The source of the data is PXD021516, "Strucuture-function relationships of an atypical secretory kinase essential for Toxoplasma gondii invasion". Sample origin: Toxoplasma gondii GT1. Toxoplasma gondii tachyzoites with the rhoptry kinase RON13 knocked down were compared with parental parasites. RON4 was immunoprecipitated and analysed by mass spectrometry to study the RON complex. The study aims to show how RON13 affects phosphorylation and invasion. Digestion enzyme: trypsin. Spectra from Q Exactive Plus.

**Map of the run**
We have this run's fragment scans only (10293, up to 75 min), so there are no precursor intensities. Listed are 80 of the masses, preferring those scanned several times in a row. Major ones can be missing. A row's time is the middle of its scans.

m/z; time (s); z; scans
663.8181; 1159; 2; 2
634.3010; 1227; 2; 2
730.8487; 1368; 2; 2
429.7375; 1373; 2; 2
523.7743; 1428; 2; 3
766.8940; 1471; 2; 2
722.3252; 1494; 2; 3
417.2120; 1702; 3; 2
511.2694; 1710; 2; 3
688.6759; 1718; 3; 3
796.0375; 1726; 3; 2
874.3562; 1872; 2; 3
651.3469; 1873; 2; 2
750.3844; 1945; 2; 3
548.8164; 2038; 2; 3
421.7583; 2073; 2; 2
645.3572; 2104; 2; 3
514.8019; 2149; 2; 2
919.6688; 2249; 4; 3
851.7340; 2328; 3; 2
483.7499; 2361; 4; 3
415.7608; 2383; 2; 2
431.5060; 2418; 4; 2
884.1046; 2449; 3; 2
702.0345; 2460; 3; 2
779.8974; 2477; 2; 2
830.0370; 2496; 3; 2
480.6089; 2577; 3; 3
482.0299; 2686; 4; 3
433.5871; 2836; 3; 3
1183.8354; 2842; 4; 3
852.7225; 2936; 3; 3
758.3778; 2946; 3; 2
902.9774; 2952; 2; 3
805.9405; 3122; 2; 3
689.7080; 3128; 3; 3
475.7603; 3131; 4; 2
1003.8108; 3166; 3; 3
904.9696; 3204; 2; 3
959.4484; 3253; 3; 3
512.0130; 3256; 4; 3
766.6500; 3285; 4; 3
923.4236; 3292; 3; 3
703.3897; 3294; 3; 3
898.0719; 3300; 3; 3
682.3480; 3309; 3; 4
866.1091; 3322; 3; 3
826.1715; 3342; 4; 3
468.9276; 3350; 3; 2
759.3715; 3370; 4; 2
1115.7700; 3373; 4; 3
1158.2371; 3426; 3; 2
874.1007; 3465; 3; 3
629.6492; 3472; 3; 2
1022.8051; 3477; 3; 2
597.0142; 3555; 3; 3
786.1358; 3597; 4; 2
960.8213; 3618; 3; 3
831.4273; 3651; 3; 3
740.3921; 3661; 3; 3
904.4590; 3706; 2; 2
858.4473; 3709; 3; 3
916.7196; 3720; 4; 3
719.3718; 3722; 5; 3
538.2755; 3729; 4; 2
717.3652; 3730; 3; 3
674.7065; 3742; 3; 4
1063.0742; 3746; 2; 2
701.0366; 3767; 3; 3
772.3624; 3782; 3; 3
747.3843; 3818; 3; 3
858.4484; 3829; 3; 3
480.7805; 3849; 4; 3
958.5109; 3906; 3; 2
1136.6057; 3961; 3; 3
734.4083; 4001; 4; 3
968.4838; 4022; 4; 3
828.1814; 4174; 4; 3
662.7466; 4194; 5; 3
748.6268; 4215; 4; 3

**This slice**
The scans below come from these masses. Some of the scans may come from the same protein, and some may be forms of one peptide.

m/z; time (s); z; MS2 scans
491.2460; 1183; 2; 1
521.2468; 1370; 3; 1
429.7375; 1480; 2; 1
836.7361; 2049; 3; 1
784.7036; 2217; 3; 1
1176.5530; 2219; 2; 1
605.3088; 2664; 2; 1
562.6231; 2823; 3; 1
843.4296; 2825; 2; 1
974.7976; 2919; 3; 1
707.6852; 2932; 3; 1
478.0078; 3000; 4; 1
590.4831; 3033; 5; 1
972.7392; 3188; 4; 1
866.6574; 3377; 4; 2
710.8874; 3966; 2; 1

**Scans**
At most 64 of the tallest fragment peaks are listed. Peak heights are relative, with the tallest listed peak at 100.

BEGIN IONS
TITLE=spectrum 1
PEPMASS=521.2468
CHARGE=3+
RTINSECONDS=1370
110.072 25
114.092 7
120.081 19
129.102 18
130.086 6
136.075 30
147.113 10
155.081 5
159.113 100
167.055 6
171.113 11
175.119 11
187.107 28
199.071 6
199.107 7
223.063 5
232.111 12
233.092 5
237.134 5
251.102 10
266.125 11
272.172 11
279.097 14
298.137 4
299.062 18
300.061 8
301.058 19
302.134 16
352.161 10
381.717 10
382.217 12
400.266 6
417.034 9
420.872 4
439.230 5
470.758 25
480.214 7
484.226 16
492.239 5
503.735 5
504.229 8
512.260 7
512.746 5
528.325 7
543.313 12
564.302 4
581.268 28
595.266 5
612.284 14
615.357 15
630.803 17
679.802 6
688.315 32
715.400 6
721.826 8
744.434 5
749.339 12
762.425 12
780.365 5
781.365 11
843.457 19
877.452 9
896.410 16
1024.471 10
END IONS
Peak labels: y4 = 484.23; y5 +Q = 612.28; y6 +H = 749.34; y7 +F = 896.41; y8 +Q = 1024.47; y9^2 +H = 581.27; y10^2 +V = 630.80; y10^3 = 420.87; y11^2 +D = 688.32; y12^3 +V = 492.24; b2 +SV = 187.11; b3 +D = 302.13; y8-18^2 = 503.74; y8-17^2 = 504.23; y11-17^2 = 679.80; a2 = 159.11; precursor^2 = 781.37; internal VH = 237.13; internal HQ = 266.13; internal DVH = 352.16; internal VHQF = 512.26; imm. H = 110.07; imm. F = 120.08
Shortlist:
1. SVDVHQFHQGHRD (prob. 99%)
Source protein: asparagine synthase (glutamine-hydrolyzing) (TGGT1_253430, A0A125YQ67)

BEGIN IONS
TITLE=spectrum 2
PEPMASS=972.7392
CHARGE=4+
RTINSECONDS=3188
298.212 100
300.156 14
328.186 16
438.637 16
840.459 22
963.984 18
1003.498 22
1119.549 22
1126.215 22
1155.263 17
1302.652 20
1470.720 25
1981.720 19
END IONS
Peak labels: y7 = 840.46; y20^2 = 1119.55; y31^3 = 1126.22; b3 +LAI = 298.21; y13-17 = 1470.72; internal GEI = 300.16; internal IVD = 328.19
Shortlist:
1. LAIVDPATGKQPLC[+57.0215]DASGTFVC[+57.0215]VANGEIYNHVELTK (prob. 60%)
2. anything else (prob. 40%)
Source protein: asparagine synthase (glutamine-hydrolyzing) (TGGT1_253430, A0A125YQ67), if the peptide is right

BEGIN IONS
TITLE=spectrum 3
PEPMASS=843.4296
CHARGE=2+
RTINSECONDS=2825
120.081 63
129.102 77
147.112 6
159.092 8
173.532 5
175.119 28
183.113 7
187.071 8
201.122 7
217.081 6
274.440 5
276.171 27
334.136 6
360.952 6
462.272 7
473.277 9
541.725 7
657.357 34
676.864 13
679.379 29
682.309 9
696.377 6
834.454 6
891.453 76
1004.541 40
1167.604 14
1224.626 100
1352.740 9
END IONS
Peak labels: y1 +R = 175.12; y5 = 679.38; y7 +PD = 891.45; y8 +L = 1004.54; y9 +Y = 1167.60; y10 +G = 1224.63; y11^2 +K = 676.86; b2 +DA = 187.07; b3 +F = 334.14; internal FK = 276.17; internal KGYL = 462.27; imm. F = 120.08
Shortlist:
1. DAFKGYLPDEVLYR (prob. 99%)
Source protein: asparagine synthase (glutamine-hydrolyzing) (TGGT1_253430, A0A125YQ67)

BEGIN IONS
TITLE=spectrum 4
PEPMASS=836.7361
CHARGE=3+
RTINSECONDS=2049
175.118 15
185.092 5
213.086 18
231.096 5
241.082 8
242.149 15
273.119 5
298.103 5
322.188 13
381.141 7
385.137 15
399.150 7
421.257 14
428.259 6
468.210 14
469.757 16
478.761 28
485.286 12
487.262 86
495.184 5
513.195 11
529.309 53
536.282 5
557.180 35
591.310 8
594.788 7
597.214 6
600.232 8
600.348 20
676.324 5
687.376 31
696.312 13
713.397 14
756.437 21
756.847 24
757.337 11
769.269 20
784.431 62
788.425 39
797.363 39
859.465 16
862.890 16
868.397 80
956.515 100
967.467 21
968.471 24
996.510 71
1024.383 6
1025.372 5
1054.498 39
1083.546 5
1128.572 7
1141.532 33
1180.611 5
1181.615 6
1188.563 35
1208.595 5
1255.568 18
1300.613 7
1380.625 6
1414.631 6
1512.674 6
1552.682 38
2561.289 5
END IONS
Peak labels: y1 +R = 175.12; y4 +PSQ = 487.26; y5 +L = 600.35; y6 +S = 687.38; y7 +T = 788.43; y8 +A = 859.47; y9 +P = 956.52; y9^2 = 478.76; y10^2 +D = 536.28; y11 +G = 1128.57; y13 +GD = 1300.61; y15 +PD = 1512.67; y15^2 = 756.85; y17^2 +PD = 862.89; b4 = 428.26; b5 +T = 529.31; b7 +PS = 713.40; b8 +A = 784.43; b10 +PD = 996.51; b12 +PD = 1208.60; b14 +GD = 1380.63; b16 +GD = 1552.68; y9-18^2 = 469.76; a8 = 756.44; internal PS = 185.09; internal PD = 213.09; internal DPDG = 385.14; internal PSAPD = 468.21; internal PDGDGD = 557.18; internal PDPDGD = 597.21
Shortlist:
1. RSALTPSAPDPDGDGDPATSLPSQR (prob. 99%)
Source protein: Rhoptry protein ROP13 (TGGT1_312270, A0A125YQ57)

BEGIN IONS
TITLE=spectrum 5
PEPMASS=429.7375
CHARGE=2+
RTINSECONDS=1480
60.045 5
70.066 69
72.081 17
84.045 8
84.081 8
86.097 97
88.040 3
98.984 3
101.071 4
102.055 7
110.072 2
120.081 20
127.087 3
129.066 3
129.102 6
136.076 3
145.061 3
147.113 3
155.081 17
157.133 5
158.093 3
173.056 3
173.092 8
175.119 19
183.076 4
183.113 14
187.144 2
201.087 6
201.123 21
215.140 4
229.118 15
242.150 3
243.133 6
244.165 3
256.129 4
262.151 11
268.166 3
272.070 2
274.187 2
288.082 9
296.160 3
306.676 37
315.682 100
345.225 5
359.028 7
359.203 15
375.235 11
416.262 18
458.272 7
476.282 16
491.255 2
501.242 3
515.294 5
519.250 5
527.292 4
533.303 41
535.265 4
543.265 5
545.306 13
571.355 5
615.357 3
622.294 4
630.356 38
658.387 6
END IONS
Peak labels: y1 +R = 175.12; y2 +V = 274.19; y3 +A = 345.23; y4 +A = 416.26; y5 +E = 545.31; y6 +L = 658.39; b2 +EA = 201.09; y1-17 = 158.09; y5-18 = 527.29; b2-18 = 183.08; b3-18 = 296.16; a1 = 102.06; a2 = 173.09; internal AAV = 242.15; imm. V = 72.08; imm. E-18 = 84.05; imm. L/I = 86.10
Shortlist:
1. EALEAAVR (prob. 99%)
Source protein: asparagine synthase (glutamine-hydrolyzing) (TGGT1_253430, A0A125YQ67)
Apparently also in the isolation window: RSTSSFSC[+57.0215]LSR [z=3] - y2 = 262.15; y3 = 375.24; b5 = 519.25; y4 = 535.27; y5 = 622.29

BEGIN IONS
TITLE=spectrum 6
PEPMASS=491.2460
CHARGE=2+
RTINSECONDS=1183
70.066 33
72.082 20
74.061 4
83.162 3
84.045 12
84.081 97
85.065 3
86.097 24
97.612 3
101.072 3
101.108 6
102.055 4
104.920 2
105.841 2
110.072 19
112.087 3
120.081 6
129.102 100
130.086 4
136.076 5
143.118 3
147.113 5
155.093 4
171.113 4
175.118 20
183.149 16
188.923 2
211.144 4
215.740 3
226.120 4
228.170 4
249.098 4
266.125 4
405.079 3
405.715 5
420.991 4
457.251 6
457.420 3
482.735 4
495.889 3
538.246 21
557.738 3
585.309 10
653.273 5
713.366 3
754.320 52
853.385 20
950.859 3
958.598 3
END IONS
Peak labels: y1 +R = 175.12; y4 +TMM = 538.25; y5 +D = 653.27; y6 +T = 754.32; y7 +V = 853.39; b2 +KV = 228.17; b2-17 = 211.14; a1 = 101.11; precursor-17^2 = 482.74; imm. V = 72.08; imm. T = 74.06; imm. K-17 = 84.08; imm. R-17 = 112.09
Shortlist:
1. KVTDTMMR (prob. 99%)
Source protein: asparagine synthase (glutamine-hydrolyzing) (TGGT1_253430, A0A125YQ67)

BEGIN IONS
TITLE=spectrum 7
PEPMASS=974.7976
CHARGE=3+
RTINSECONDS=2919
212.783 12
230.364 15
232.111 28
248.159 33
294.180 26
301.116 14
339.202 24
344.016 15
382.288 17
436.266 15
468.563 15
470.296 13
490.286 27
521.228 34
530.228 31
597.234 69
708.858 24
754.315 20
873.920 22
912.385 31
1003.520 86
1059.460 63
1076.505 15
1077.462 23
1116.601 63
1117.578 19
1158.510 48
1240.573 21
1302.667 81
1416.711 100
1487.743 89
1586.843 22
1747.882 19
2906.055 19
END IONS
Peak labels: y2 +TK = 248.16; y4 +EL = 490.29; y8 = 1003.52; y9 +I = 1116.60; y11 +GE = 1302.67; y12 +N = 1416.71; y12^2 = 708.86; y13 +A = 1487.74; y15^2 +C[+57.0215]V = 873.92; b3 +QPL = 339.20; b10 = 1077.46; b5-17 = 597.23; b7-18 = 754.32; b9-18 = 912.39; b10-18 = 1059.46; b11-18 = 1158.51; internal NGE = 301.12
Shortlist:
1. QPLC[+57.0215]DASGTFVC[+57.0215]VANGEIYNHVELTK (prob. 90%)
Source protein: asparagine synthase (glutamine-hydrolyzing) (TGGT1_253430, A0A125YQ67)

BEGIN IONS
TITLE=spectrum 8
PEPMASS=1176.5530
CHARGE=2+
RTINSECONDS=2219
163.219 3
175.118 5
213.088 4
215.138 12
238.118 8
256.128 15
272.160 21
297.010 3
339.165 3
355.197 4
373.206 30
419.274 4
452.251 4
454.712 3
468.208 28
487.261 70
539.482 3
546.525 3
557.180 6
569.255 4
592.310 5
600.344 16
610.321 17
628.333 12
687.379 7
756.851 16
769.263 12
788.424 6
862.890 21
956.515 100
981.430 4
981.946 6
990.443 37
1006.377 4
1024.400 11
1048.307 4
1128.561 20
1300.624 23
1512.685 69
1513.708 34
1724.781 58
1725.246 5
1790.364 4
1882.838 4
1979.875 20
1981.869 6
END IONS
Compared with scan 4, the neutral mass is about 156.10 Da lighter. The peaks in common include that scan's y6, y7, y9, y11, y13, y15, y15^2 and y17^2. Shifted by that mass: scan 4's b4 to 272.16 (b3 here), b5 to 373.21 (b4 here), b8 to 628.33 (b7 here).
Peak labels: y1 +R = 175.12; y4 +PSQ = 487.26; y5 +L = 600.34; y6 +S = 687.38; y7 +T = 788.42; y9 +PA = 956.52; y11 +GD = 1128.56; y13 +GD = 1300.62; y15 +PD = 1512.69; y15^2 = 756.85; y17 +PD = 1724.78; y17^2 = 862.89; y19 +SA = 1882.84; y20 +P = 1979.88; y20^2 = 990.44; b3 +SAL = 272.16; b4 +T = 373.21; b7 +PSA = 628.33; y20-18^2 = 981.43; y20-17^2 = 981.95; b4-18 = 355.20; b5-18 = 452.25; b7-18 = 610.32; internal PD = 213.09; internal LT = 215.14; internal PSA-18 = 238.12; internal PSA = 256.13; internal PSAPD = 468.21; internal PDGDGD = 557.18
Shortlist:
1. SALTPSAPDPDGDGDPATSLPSQR (prob. 99%)
Source protein: Rhoptry protein ROP13 (TGGT1_312270, A0A125YQ57)

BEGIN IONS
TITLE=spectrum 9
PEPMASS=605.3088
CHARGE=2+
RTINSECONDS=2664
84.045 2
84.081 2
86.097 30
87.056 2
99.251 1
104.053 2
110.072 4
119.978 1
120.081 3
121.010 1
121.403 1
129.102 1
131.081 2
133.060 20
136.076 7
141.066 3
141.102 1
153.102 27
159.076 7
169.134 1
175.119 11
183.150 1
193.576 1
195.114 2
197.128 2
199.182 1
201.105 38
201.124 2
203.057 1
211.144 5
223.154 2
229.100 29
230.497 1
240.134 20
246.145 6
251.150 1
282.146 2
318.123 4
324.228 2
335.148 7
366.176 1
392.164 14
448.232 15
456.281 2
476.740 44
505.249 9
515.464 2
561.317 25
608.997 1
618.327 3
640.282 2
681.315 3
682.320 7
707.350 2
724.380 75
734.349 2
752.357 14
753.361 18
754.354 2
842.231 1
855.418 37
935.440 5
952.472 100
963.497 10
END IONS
Peak labels: y1 +R = 175.12; y2 +C[+57.0215] = 335.15; y3 +L = 448.23; y4 +L = 561.32; y5 +Y = 724.38; y6 +M = 855.42; y7 +P = 952.47; y7^2 = 476.74; b2 +AS = 159.08; y2-17 = 318.12; y5-17 = 707.35; y7-17 = 935.44; b2-18 = 141.07; b3-18 = 240.13; a2 = 131.08; internal VP-28 = 169.13; internal VP = 197.13; internal PM-28 = 201.11; internal PM = 229.10; internal PMY = 392.16; internal PMYL = 505.25; internal PMYLL = 618.33; imm. L/I = 86.10; imm. M = 104.05; imm. Y = 136.08
Shortlist:
1. ASVPMYLLC[+57.0215]R (prob. 99%)
Source protein: asparagine synthase (glutamine-hydrolyzing) (TGGT1_253430, A0A125YQ67)
Apparently also in the isolation window: HIDLSDAPLLN [z=2] - y1 = 133.06; y2 = 246.15; b2 = 251.15; b3 = 366.18; y4 = 456.28; b6 = 681.32; b7 = 752.36

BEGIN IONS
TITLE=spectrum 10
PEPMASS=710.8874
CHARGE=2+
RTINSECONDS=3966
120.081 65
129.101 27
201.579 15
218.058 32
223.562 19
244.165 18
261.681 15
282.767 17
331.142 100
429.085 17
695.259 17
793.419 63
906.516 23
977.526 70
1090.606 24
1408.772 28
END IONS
Peak labels: y7 = 793.42; b2 +C[+57.0215]G = 218.06; b3 +I = 331.14
Shortlist:
1. C[+57.0215]GILAILMSSLSR (prob. 90%)
Source protein: asparagine synthase (glutamine-hydrolyzing) (TGGT1_253430, A0A125YQ67)

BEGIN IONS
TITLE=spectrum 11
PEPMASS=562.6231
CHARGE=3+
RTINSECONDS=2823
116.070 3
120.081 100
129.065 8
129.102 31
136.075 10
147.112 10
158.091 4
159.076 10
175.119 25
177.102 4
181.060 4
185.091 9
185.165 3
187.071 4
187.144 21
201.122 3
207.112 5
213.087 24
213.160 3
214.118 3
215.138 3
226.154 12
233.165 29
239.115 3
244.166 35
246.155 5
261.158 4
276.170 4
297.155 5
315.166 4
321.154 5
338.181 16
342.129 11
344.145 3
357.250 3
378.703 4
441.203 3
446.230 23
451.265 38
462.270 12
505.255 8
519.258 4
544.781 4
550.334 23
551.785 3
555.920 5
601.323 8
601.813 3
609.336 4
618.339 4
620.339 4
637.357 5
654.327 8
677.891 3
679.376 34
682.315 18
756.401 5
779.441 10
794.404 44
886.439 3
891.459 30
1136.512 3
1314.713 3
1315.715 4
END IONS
The same neutral mass as scan 3, at another charge and at about the same time. Recurring here: scan 3's b2, y1, y5 and y7.
Peak labels: y1 +R = 175.12; y2 +Y = 338.18; y3 +L = 451.27; y4 +V = 550.33; y5 +E = 679.38; y6 +D = 794.40; y7 +P = 891.46; y7^2 = 446.23; b2 +DA = 187.07; b5 +FKG = 519.26; b6 +Y = 682.32; b10 = 1136.51; y1-17 = 158.09; y2-17 = 321.15; a2 = 159.08; a6 = 654.33; internal PD-28 = 185.09; internal VL-28 = 185.17; internal PD = 213.09; internal VL = 213.16; internal FK = 276.17; internal PDE = 342.13; internal DEV = 344.15; internal KGYL = 462.27; imm. F = 120.08; imm. Y = 136.08
Shortlist:
1. DAFKGYLPDEVLYR (prob. 98%)
Source protein: asparagine synthase (glutamine-hydrolyzing) (TGGT1_253430, A0A125YQ67)

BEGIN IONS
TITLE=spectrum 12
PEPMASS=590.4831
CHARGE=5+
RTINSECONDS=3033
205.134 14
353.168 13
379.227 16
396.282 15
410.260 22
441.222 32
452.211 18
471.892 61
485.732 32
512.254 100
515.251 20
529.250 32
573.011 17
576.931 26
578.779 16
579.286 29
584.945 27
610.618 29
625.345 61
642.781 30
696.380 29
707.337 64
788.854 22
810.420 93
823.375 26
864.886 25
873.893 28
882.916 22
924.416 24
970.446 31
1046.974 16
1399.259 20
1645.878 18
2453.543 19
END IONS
Peak labels: y3 +HER = 441.22; y4 +A = 512.25; y5 +L = 625.35; y6 +A = 696.38; y7 +N = 810.42; y8 +C[+57.0215] = 970.45; y8^2 = 485.73; b10^2 = 529.25; b10^3 = 353.17; b11^2 +V = 578.78; b13^2 +QE = 707.34; b13^3 = 471.89; b14^2 +Y = 788.85; b16^2 +ST = 882.92; b9-17^2 = 452.21; b15-18^2 = 823.38; b16-18^2 = 873.89; b17-18^2 = 924.42
Shortlist:
1. HRGPDSNGVHVQEYSTTLC[+57.0215]NALAHER (prob. 90%)
Source protein: asparagine synthase (glutamine-hydrolyzing) (TGGT1_253430, A0A125YQ67)

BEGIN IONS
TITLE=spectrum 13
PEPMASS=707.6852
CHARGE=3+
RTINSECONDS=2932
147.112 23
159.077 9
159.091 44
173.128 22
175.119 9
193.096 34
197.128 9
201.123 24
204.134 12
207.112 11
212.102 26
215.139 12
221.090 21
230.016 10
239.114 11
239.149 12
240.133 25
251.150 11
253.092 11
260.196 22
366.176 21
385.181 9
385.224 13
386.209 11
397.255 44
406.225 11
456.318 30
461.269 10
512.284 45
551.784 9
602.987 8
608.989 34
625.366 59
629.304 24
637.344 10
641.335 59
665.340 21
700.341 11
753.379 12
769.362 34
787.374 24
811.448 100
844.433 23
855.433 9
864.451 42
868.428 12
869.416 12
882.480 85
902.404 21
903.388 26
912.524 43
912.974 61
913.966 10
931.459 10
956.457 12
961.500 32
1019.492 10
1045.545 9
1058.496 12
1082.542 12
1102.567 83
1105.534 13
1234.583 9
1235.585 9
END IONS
Peak labels: y1 +K = 147.11; y2 +L = 260.20; y3 +H = 397.26; y4 +D = 512.28; y5 +I = 625.37; y6 +W = 811.45; y6^2 = 406.23; y7 +A = 882.48; y8 +Y = 1045.55; y9 +G = 1102.57; y9^2 = 551.78; y15^2 = 868.43; b3 +QKE = 386.21; b9 = 1019.49; b2-18 = 239.15; b2-17 = 240.13; b6-17^2 = 366.18; b8-18 = 902.40; b8-17 = 903.39; b10-18 = 1058.50; internal GY-28 = 193.10; internal GY = 221.09; internal HL = 251.15; internal DH = 253.09; imm. W = 159.09
Shortlist:
1. QKEQFSDGVGYAWIDHLK (prob. 99%)
Source protein: asparagine synthase (glutamine-hydrolyzing) (TGGT1_253430, A0A125YQ67)

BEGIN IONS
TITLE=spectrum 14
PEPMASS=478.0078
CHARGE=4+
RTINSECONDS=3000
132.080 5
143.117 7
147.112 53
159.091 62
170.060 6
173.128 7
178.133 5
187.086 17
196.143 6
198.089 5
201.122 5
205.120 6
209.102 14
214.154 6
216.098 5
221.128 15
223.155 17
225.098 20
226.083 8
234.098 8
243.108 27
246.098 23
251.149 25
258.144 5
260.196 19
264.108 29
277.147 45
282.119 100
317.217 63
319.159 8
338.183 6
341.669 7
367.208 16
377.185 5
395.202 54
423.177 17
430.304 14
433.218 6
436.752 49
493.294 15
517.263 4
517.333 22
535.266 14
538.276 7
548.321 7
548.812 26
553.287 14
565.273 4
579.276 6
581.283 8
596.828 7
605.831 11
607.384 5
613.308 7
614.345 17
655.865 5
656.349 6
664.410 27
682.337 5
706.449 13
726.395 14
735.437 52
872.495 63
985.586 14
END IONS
Peak labels: y1 +K = 147.11; y2 +L = 260.20; y3 +G = 317.22; y4 +I = 430.30; y5 +S = 517.33; y6 +F = 664.41; y7 +A = 735.44; y8 +H = 872.50; y8^2 = 436.75; y9 +I = 985.59; y9^2 = 493.29; y11^2 +NQ = 614.35; b3 +GSH = 282.12; b4 +I = 395.20; b5 +W = 581.28; b6 +T = 682.34; b6^2 = 341.67; y10-18^2 = 548.32; y10-17^2 = 548.81; y11-17^2 = 605.83; y12-18^2 = 655.87; y12-17^2 = 656.35; b3-18 = 264.11; b10-17^2 = 579.28; a4 = 367.21; a5 = 553.29; internal SI-28 = 173.13; internal SI = 201.12; internal HA = 209.10; internal TN = 216.10; internal HI-28 = 223.16; internal SH = 225.10; internal NQ = 243.11; internal HI = 251.15; internal SIG = 258.14; internal SHI = 338.18; internal HIWT = 538.28; imm. W = 159.09
Shortlist:
1. GSHIWTNQIHAFSIGLK (prob. 99%)
Source protein: asparagine synthase (glutamine-hydrolyzing) (TGGT1_253430, A0A125YQ67)

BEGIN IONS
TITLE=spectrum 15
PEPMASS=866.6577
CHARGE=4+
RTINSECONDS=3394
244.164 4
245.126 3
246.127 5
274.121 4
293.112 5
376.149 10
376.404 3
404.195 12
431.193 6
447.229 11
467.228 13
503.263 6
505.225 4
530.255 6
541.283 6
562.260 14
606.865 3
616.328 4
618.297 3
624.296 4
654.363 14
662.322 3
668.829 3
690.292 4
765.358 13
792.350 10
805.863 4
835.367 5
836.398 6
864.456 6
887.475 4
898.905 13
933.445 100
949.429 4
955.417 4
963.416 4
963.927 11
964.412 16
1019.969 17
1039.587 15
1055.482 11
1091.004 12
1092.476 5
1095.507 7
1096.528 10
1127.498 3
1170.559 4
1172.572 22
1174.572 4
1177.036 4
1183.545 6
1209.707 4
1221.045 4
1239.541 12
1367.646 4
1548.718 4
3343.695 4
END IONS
Peak labels: y4 = 447.23; y5 +D = 562.26; y7 +C[+57.0215]I = 835.37; y8 +E = 964.41; y9 +Q = 1092.48; y10 +F = 1239.54; y11 +K = 1367.65; y13^2 +NE = 805.86; y14^2 +W = 898.91; y15^2 +E = 963.42; y16^2 +L = 1019.97; y17^2 +A = 1055.48; y18^2 +A = 1091.00; y20^2 +TA = 1177.04; b9 = 864.46; b7-18 = 662.32
Shortlist:
1. TVHTGPSIAC[+57.0215]STAAALEWNEKFQEC[+57.0215]IDQSGR (prob. 99%)
Source protein: asparagine synthase (glutamine-hydrolyzing) (TGGT1_253430, A0A125YQ67)
Apparently also in the isolation window: C[+57.0215]LGPILGTSC[+57.0215]LYETVPAFDVC[+57.0215]PK [z=3] - y2 = 244.16; b2 = 274.12; y3 = 404.20; y4 = 503.26; b5 = 541.28; b6 = 654.36; y6 = 765.36; y7 = 836.40; y8 = 933.45; b11 = 1172.57

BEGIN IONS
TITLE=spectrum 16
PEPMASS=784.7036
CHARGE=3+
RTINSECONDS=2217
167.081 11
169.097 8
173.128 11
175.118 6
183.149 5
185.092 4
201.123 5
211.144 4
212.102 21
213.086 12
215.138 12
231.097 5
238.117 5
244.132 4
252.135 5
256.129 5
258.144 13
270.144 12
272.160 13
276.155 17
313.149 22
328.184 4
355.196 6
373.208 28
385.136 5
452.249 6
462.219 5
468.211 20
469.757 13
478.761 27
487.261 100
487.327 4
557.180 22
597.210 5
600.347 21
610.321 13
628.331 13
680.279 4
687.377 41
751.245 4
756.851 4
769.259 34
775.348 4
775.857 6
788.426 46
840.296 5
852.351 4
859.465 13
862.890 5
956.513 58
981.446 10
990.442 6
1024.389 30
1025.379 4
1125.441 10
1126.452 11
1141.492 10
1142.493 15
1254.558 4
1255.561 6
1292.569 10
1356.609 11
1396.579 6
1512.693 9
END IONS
Same neutral mass as scan 8, in a different charge state and at about the same time. Shared peaks include scan 8's y5, y6, y7, y9, y15, y15^2, y17^2 and y20^2.
Peak labels: y1 +R = 175.12; y4 +PSQ = 487.26; y4^2 = 244.13; y5 +L = 600.35; y6 +S = 687.38; y7 +T = 788.43; y8 +A = 859.47; y9 +P = 956.51; y9^2 = 478.76; y15 = 1512.69; y15^2 = 756.85; y17^2 +PD = 862.89; y20^2 +PSA = 990.44; b3 +SAL = 272.16; b4 +T = 373.21; b7 +PSA = 628.33; b15 = 1396.58; y9-18^2 = 469.76; y20-18^2 = 981.45; b4-18 = 355.20; b5-18 = 452.25; b7-18 = 610.32; internal PS-18 = 167.08; internal AP = 169.10; internal SL-28 = 173.13; internal LP-28 = 183.15; internal PS = 185.09; internal SL = 201.12; internal LP = 211.14; internal PD = 213.09; internal LT = 215.14; internal PSA-18 = 238.12; internal PAT-18 = 252.14; internal PSA = 256.13; internal PAT = 270.14; internal PSQ = 313.15; internal DPDG = 385.14; internal PSAPD = 468.21; internal PDGDGD = 557.18; internal PDPDGD = 597.21
Shortlist:
1. SALTPSAPDPDGDGDPATSLPSQR (prob. 90%)
Source protein: Rhoptry protein ROP13 (TGGT1_312270, A0A125YQ57)

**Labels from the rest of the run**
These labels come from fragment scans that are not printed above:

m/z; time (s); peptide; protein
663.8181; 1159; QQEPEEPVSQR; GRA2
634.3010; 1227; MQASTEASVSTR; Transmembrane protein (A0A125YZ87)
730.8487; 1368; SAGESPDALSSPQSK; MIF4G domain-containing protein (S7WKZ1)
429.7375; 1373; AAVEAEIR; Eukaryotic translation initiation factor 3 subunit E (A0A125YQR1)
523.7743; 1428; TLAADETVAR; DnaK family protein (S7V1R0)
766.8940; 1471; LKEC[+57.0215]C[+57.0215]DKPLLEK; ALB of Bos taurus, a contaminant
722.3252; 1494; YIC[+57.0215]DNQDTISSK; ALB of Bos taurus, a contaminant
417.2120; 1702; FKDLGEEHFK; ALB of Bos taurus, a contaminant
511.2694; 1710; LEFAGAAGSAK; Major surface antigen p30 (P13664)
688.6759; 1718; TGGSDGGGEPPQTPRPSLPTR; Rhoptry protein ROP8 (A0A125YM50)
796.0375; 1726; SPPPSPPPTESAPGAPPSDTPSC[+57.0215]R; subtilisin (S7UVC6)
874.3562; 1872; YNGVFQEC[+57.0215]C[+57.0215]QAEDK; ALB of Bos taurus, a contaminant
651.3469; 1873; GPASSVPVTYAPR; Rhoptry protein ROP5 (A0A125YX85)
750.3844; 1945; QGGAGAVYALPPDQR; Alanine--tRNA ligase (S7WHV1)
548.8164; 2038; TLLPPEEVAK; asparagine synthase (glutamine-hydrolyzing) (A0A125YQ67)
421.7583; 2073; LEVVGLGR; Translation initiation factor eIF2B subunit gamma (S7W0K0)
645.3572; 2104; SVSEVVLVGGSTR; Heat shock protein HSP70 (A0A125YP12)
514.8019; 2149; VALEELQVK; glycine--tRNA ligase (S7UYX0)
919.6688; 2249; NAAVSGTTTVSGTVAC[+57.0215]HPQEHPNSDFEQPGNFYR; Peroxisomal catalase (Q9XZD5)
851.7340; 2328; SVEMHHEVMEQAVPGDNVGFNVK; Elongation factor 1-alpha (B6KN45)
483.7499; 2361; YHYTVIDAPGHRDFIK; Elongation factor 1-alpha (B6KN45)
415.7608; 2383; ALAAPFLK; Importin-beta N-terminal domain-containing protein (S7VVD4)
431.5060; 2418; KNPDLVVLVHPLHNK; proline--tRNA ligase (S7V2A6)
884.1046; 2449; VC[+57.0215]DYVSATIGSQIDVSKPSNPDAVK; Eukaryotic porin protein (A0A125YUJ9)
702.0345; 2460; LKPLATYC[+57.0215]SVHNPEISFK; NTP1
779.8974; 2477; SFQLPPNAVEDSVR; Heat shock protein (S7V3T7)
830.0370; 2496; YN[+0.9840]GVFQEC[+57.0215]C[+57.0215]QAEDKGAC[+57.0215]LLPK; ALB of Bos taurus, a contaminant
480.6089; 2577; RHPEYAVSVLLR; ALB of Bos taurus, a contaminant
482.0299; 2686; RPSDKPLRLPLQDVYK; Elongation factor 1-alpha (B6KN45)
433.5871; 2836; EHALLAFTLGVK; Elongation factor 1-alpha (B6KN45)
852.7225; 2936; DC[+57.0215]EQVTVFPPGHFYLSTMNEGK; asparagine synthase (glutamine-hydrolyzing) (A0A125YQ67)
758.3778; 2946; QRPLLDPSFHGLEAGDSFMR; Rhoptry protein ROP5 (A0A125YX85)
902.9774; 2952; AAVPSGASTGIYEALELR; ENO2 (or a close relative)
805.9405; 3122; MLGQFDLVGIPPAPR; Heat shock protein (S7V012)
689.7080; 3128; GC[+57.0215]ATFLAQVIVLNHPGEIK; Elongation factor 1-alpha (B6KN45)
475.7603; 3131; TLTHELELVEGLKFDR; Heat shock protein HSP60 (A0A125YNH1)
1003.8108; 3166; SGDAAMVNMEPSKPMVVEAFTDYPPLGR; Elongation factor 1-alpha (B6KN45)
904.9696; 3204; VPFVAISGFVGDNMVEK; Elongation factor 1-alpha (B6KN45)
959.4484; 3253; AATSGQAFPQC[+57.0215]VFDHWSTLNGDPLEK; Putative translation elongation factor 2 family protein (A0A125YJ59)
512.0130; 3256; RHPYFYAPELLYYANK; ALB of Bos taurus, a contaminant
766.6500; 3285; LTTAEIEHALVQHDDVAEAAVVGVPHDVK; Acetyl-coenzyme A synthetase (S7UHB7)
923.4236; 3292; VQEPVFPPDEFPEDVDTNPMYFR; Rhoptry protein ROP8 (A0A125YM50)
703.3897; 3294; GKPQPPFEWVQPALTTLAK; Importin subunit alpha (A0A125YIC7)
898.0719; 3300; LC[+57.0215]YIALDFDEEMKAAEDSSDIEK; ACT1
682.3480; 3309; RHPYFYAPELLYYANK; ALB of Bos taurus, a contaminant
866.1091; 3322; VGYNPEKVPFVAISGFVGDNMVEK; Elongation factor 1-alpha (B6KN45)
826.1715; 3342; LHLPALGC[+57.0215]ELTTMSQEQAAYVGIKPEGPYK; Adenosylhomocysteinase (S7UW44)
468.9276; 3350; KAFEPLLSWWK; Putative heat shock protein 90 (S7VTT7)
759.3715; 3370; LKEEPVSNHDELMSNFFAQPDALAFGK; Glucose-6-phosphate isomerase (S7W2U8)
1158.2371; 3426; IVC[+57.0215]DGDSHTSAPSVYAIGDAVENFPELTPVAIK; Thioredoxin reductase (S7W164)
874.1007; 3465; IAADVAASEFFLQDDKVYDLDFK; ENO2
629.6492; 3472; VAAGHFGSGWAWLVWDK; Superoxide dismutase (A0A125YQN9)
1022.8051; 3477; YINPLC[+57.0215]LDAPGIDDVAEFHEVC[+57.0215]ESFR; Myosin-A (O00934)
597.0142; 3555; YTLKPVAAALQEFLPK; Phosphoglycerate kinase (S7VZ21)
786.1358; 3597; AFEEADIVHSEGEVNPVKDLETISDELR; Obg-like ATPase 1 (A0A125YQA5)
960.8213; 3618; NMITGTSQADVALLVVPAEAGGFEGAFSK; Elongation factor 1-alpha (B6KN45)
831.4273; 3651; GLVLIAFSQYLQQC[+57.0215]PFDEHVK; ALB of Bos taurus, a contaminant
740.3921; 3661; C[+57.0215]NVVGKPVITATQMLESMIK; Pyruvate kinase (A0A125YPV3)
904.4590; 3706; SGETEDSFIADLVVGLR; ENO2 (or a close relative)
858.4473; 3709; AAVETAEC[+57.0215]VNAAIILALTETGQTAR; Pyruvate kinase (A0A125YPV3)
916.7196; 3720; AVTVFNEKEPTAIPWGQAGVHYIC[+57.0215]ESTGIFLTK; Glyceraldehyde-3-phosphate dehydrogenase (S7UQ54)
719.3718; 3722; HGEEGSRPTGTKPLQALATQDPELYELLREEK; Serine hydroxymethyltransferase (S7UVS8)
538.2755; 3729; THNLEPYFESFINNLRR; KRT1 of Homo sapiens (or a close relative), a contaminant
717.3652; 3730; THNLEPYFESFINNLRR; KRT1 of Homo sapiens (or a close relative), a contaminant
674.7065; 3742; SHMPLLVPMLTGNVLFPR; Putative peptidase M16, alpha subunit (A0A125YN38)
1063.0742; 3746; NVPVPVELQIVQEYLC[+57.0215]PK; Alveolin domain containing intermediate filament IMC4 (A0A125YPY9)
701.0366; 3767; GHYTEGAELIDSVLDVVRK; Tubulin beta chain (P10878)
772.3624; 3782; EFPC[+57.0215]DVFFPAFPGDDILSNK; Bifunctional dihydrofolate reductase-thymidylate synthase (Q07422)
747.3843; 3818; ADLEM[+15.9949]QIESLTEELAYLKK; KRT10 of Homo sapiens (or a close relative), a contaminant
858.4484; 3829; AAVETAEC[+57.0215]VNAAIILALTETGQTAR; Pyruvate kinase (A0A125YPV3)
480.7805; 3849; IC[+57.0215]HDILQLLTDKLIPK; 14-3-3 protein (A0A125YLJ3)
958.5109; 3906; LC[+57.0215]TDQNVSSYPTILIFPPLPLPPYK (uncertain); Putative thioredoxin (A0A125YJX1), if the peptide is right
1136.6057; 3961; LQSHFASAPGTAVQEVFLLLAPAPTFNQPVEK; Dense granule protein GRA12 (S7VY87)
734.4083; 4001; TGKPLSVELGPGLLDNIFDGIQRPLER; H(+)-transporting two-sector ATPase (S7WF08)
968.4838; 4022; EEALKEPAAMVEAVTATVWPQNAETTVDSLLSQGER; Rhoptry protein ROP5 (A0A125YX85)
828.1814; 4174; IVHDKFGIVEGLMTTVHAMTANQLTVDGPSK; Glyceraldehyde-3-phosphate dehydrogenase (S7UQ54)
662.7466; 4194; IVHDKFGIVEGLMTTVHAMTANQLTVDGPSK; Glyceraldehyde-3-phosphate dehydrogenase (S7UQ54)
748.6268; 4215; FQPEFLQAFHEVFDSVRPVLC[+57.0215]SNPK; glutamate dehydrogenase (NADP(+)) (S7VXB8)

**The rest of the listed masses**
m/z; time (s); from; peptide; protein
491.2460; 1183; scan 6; KVTDTMMR; asparagine synthase (glutamine-hydrolyzing) (A0A125YQ67)
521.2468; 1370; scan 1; SVDVHQFHQGHRD; asparagine synthase (glutamine-hydrolyzing) (A0A125YQ67)
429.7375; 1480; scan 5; EALEAAVR; asparagine synthase (glutamine-hydrolyzing) (A0A125YQ67)
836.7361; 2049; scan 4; RSALTPSAPDPDGDGDPATSLPSQR; Rhoptry protein ROP13 (A0A125YQ57)
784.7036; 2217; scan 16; SALTPSAPDPDGDGDPATSLPSQR; Rhoptry protein ROP13 (A0A125YQ57)
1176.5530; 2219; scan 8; SALTPSAPDPDGDGDPATSLPSQR; Rhoptry protein ROP13 (A0A125YQ57)
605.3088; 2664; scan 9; ASVPMYLLC[+57.0215]R; asparagine synthase (glutamine-hydrolyzing) (A0A125YQ67)
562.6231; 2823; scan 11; DAFKGYLPDEVLYR; asparagine synthase (glutamine-hydrolyzing) (A0A125YQ67)
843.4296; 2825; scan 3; DAFKGYLPDEVLYR; asparagine synthase (glutamine-hydrolyzing) (A0A125YQ67)
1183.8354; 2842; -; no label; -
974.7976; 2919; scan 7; QPLC[+57.0215]DASGTFVC[+57.0215]VANGEIYNHVELTK; asparagine synthase (glutamine-hydrolyzing) (A0A125YQ67)
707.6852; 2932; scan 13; QKEQFSDGVGYAWIDHLK; asparagine synthase (glutamine-hydrolyzing) (A0A125YQ67)
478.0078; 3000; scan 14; GSHIWTNQIHAFSIGLK; asparagine synthase (glutamine-hydrolyzing) (A0A125YQ67)
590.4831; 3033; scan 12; HRGPDSNGVHVQEYSTTLC[+57.0215]NALAHER; asparagine synthase (glutamine-hydrolyzing) (A0A125YQ67)
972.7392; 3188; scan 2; LAIVDPATGKQPLC[+57.0215]DASGTFVC[+57.0215]VANGEIYNHVELTK (uncertain); asparagine synthase (glutamine-hydrolyzing) (A0A125YQ67), if the peptide is right
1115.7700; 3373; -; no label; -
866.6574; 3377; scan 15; TVHTGPSIAC[+57.0215]STAAALEWNEKFQEC[+57.0215]IDQSGR; asparagine synthase (glutamine-hydrolyzing) (A0A125YQ67)
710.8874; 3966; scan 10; C[+57.0215]GILAILMSSLSR; asparagine synthase (glutamine-hydrolyzing) (A0A125YQ67)

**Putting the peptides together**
- Scans 1, 3, 5, 6, 7, 9, 10, 11, 12, 13, 14 and 15: 11 peptides of asparagine synthase (glutamine-hydrolyzing) (TGGT1_253430, A0A125YQ67). These scans cover residues 2-14, 48-73, 84-109, 245-252, 291-307, 357-366, 466-497, 503-510 and 545-588 of its 588 residues. Scan 2 may belong here too.
- Scans 4, 8 and 16: 2 peptides of Rhoptry protein ROP13 (TGGT1_312270, A0A125YQ57). These scans cover residues 114-138 of its 400 residues.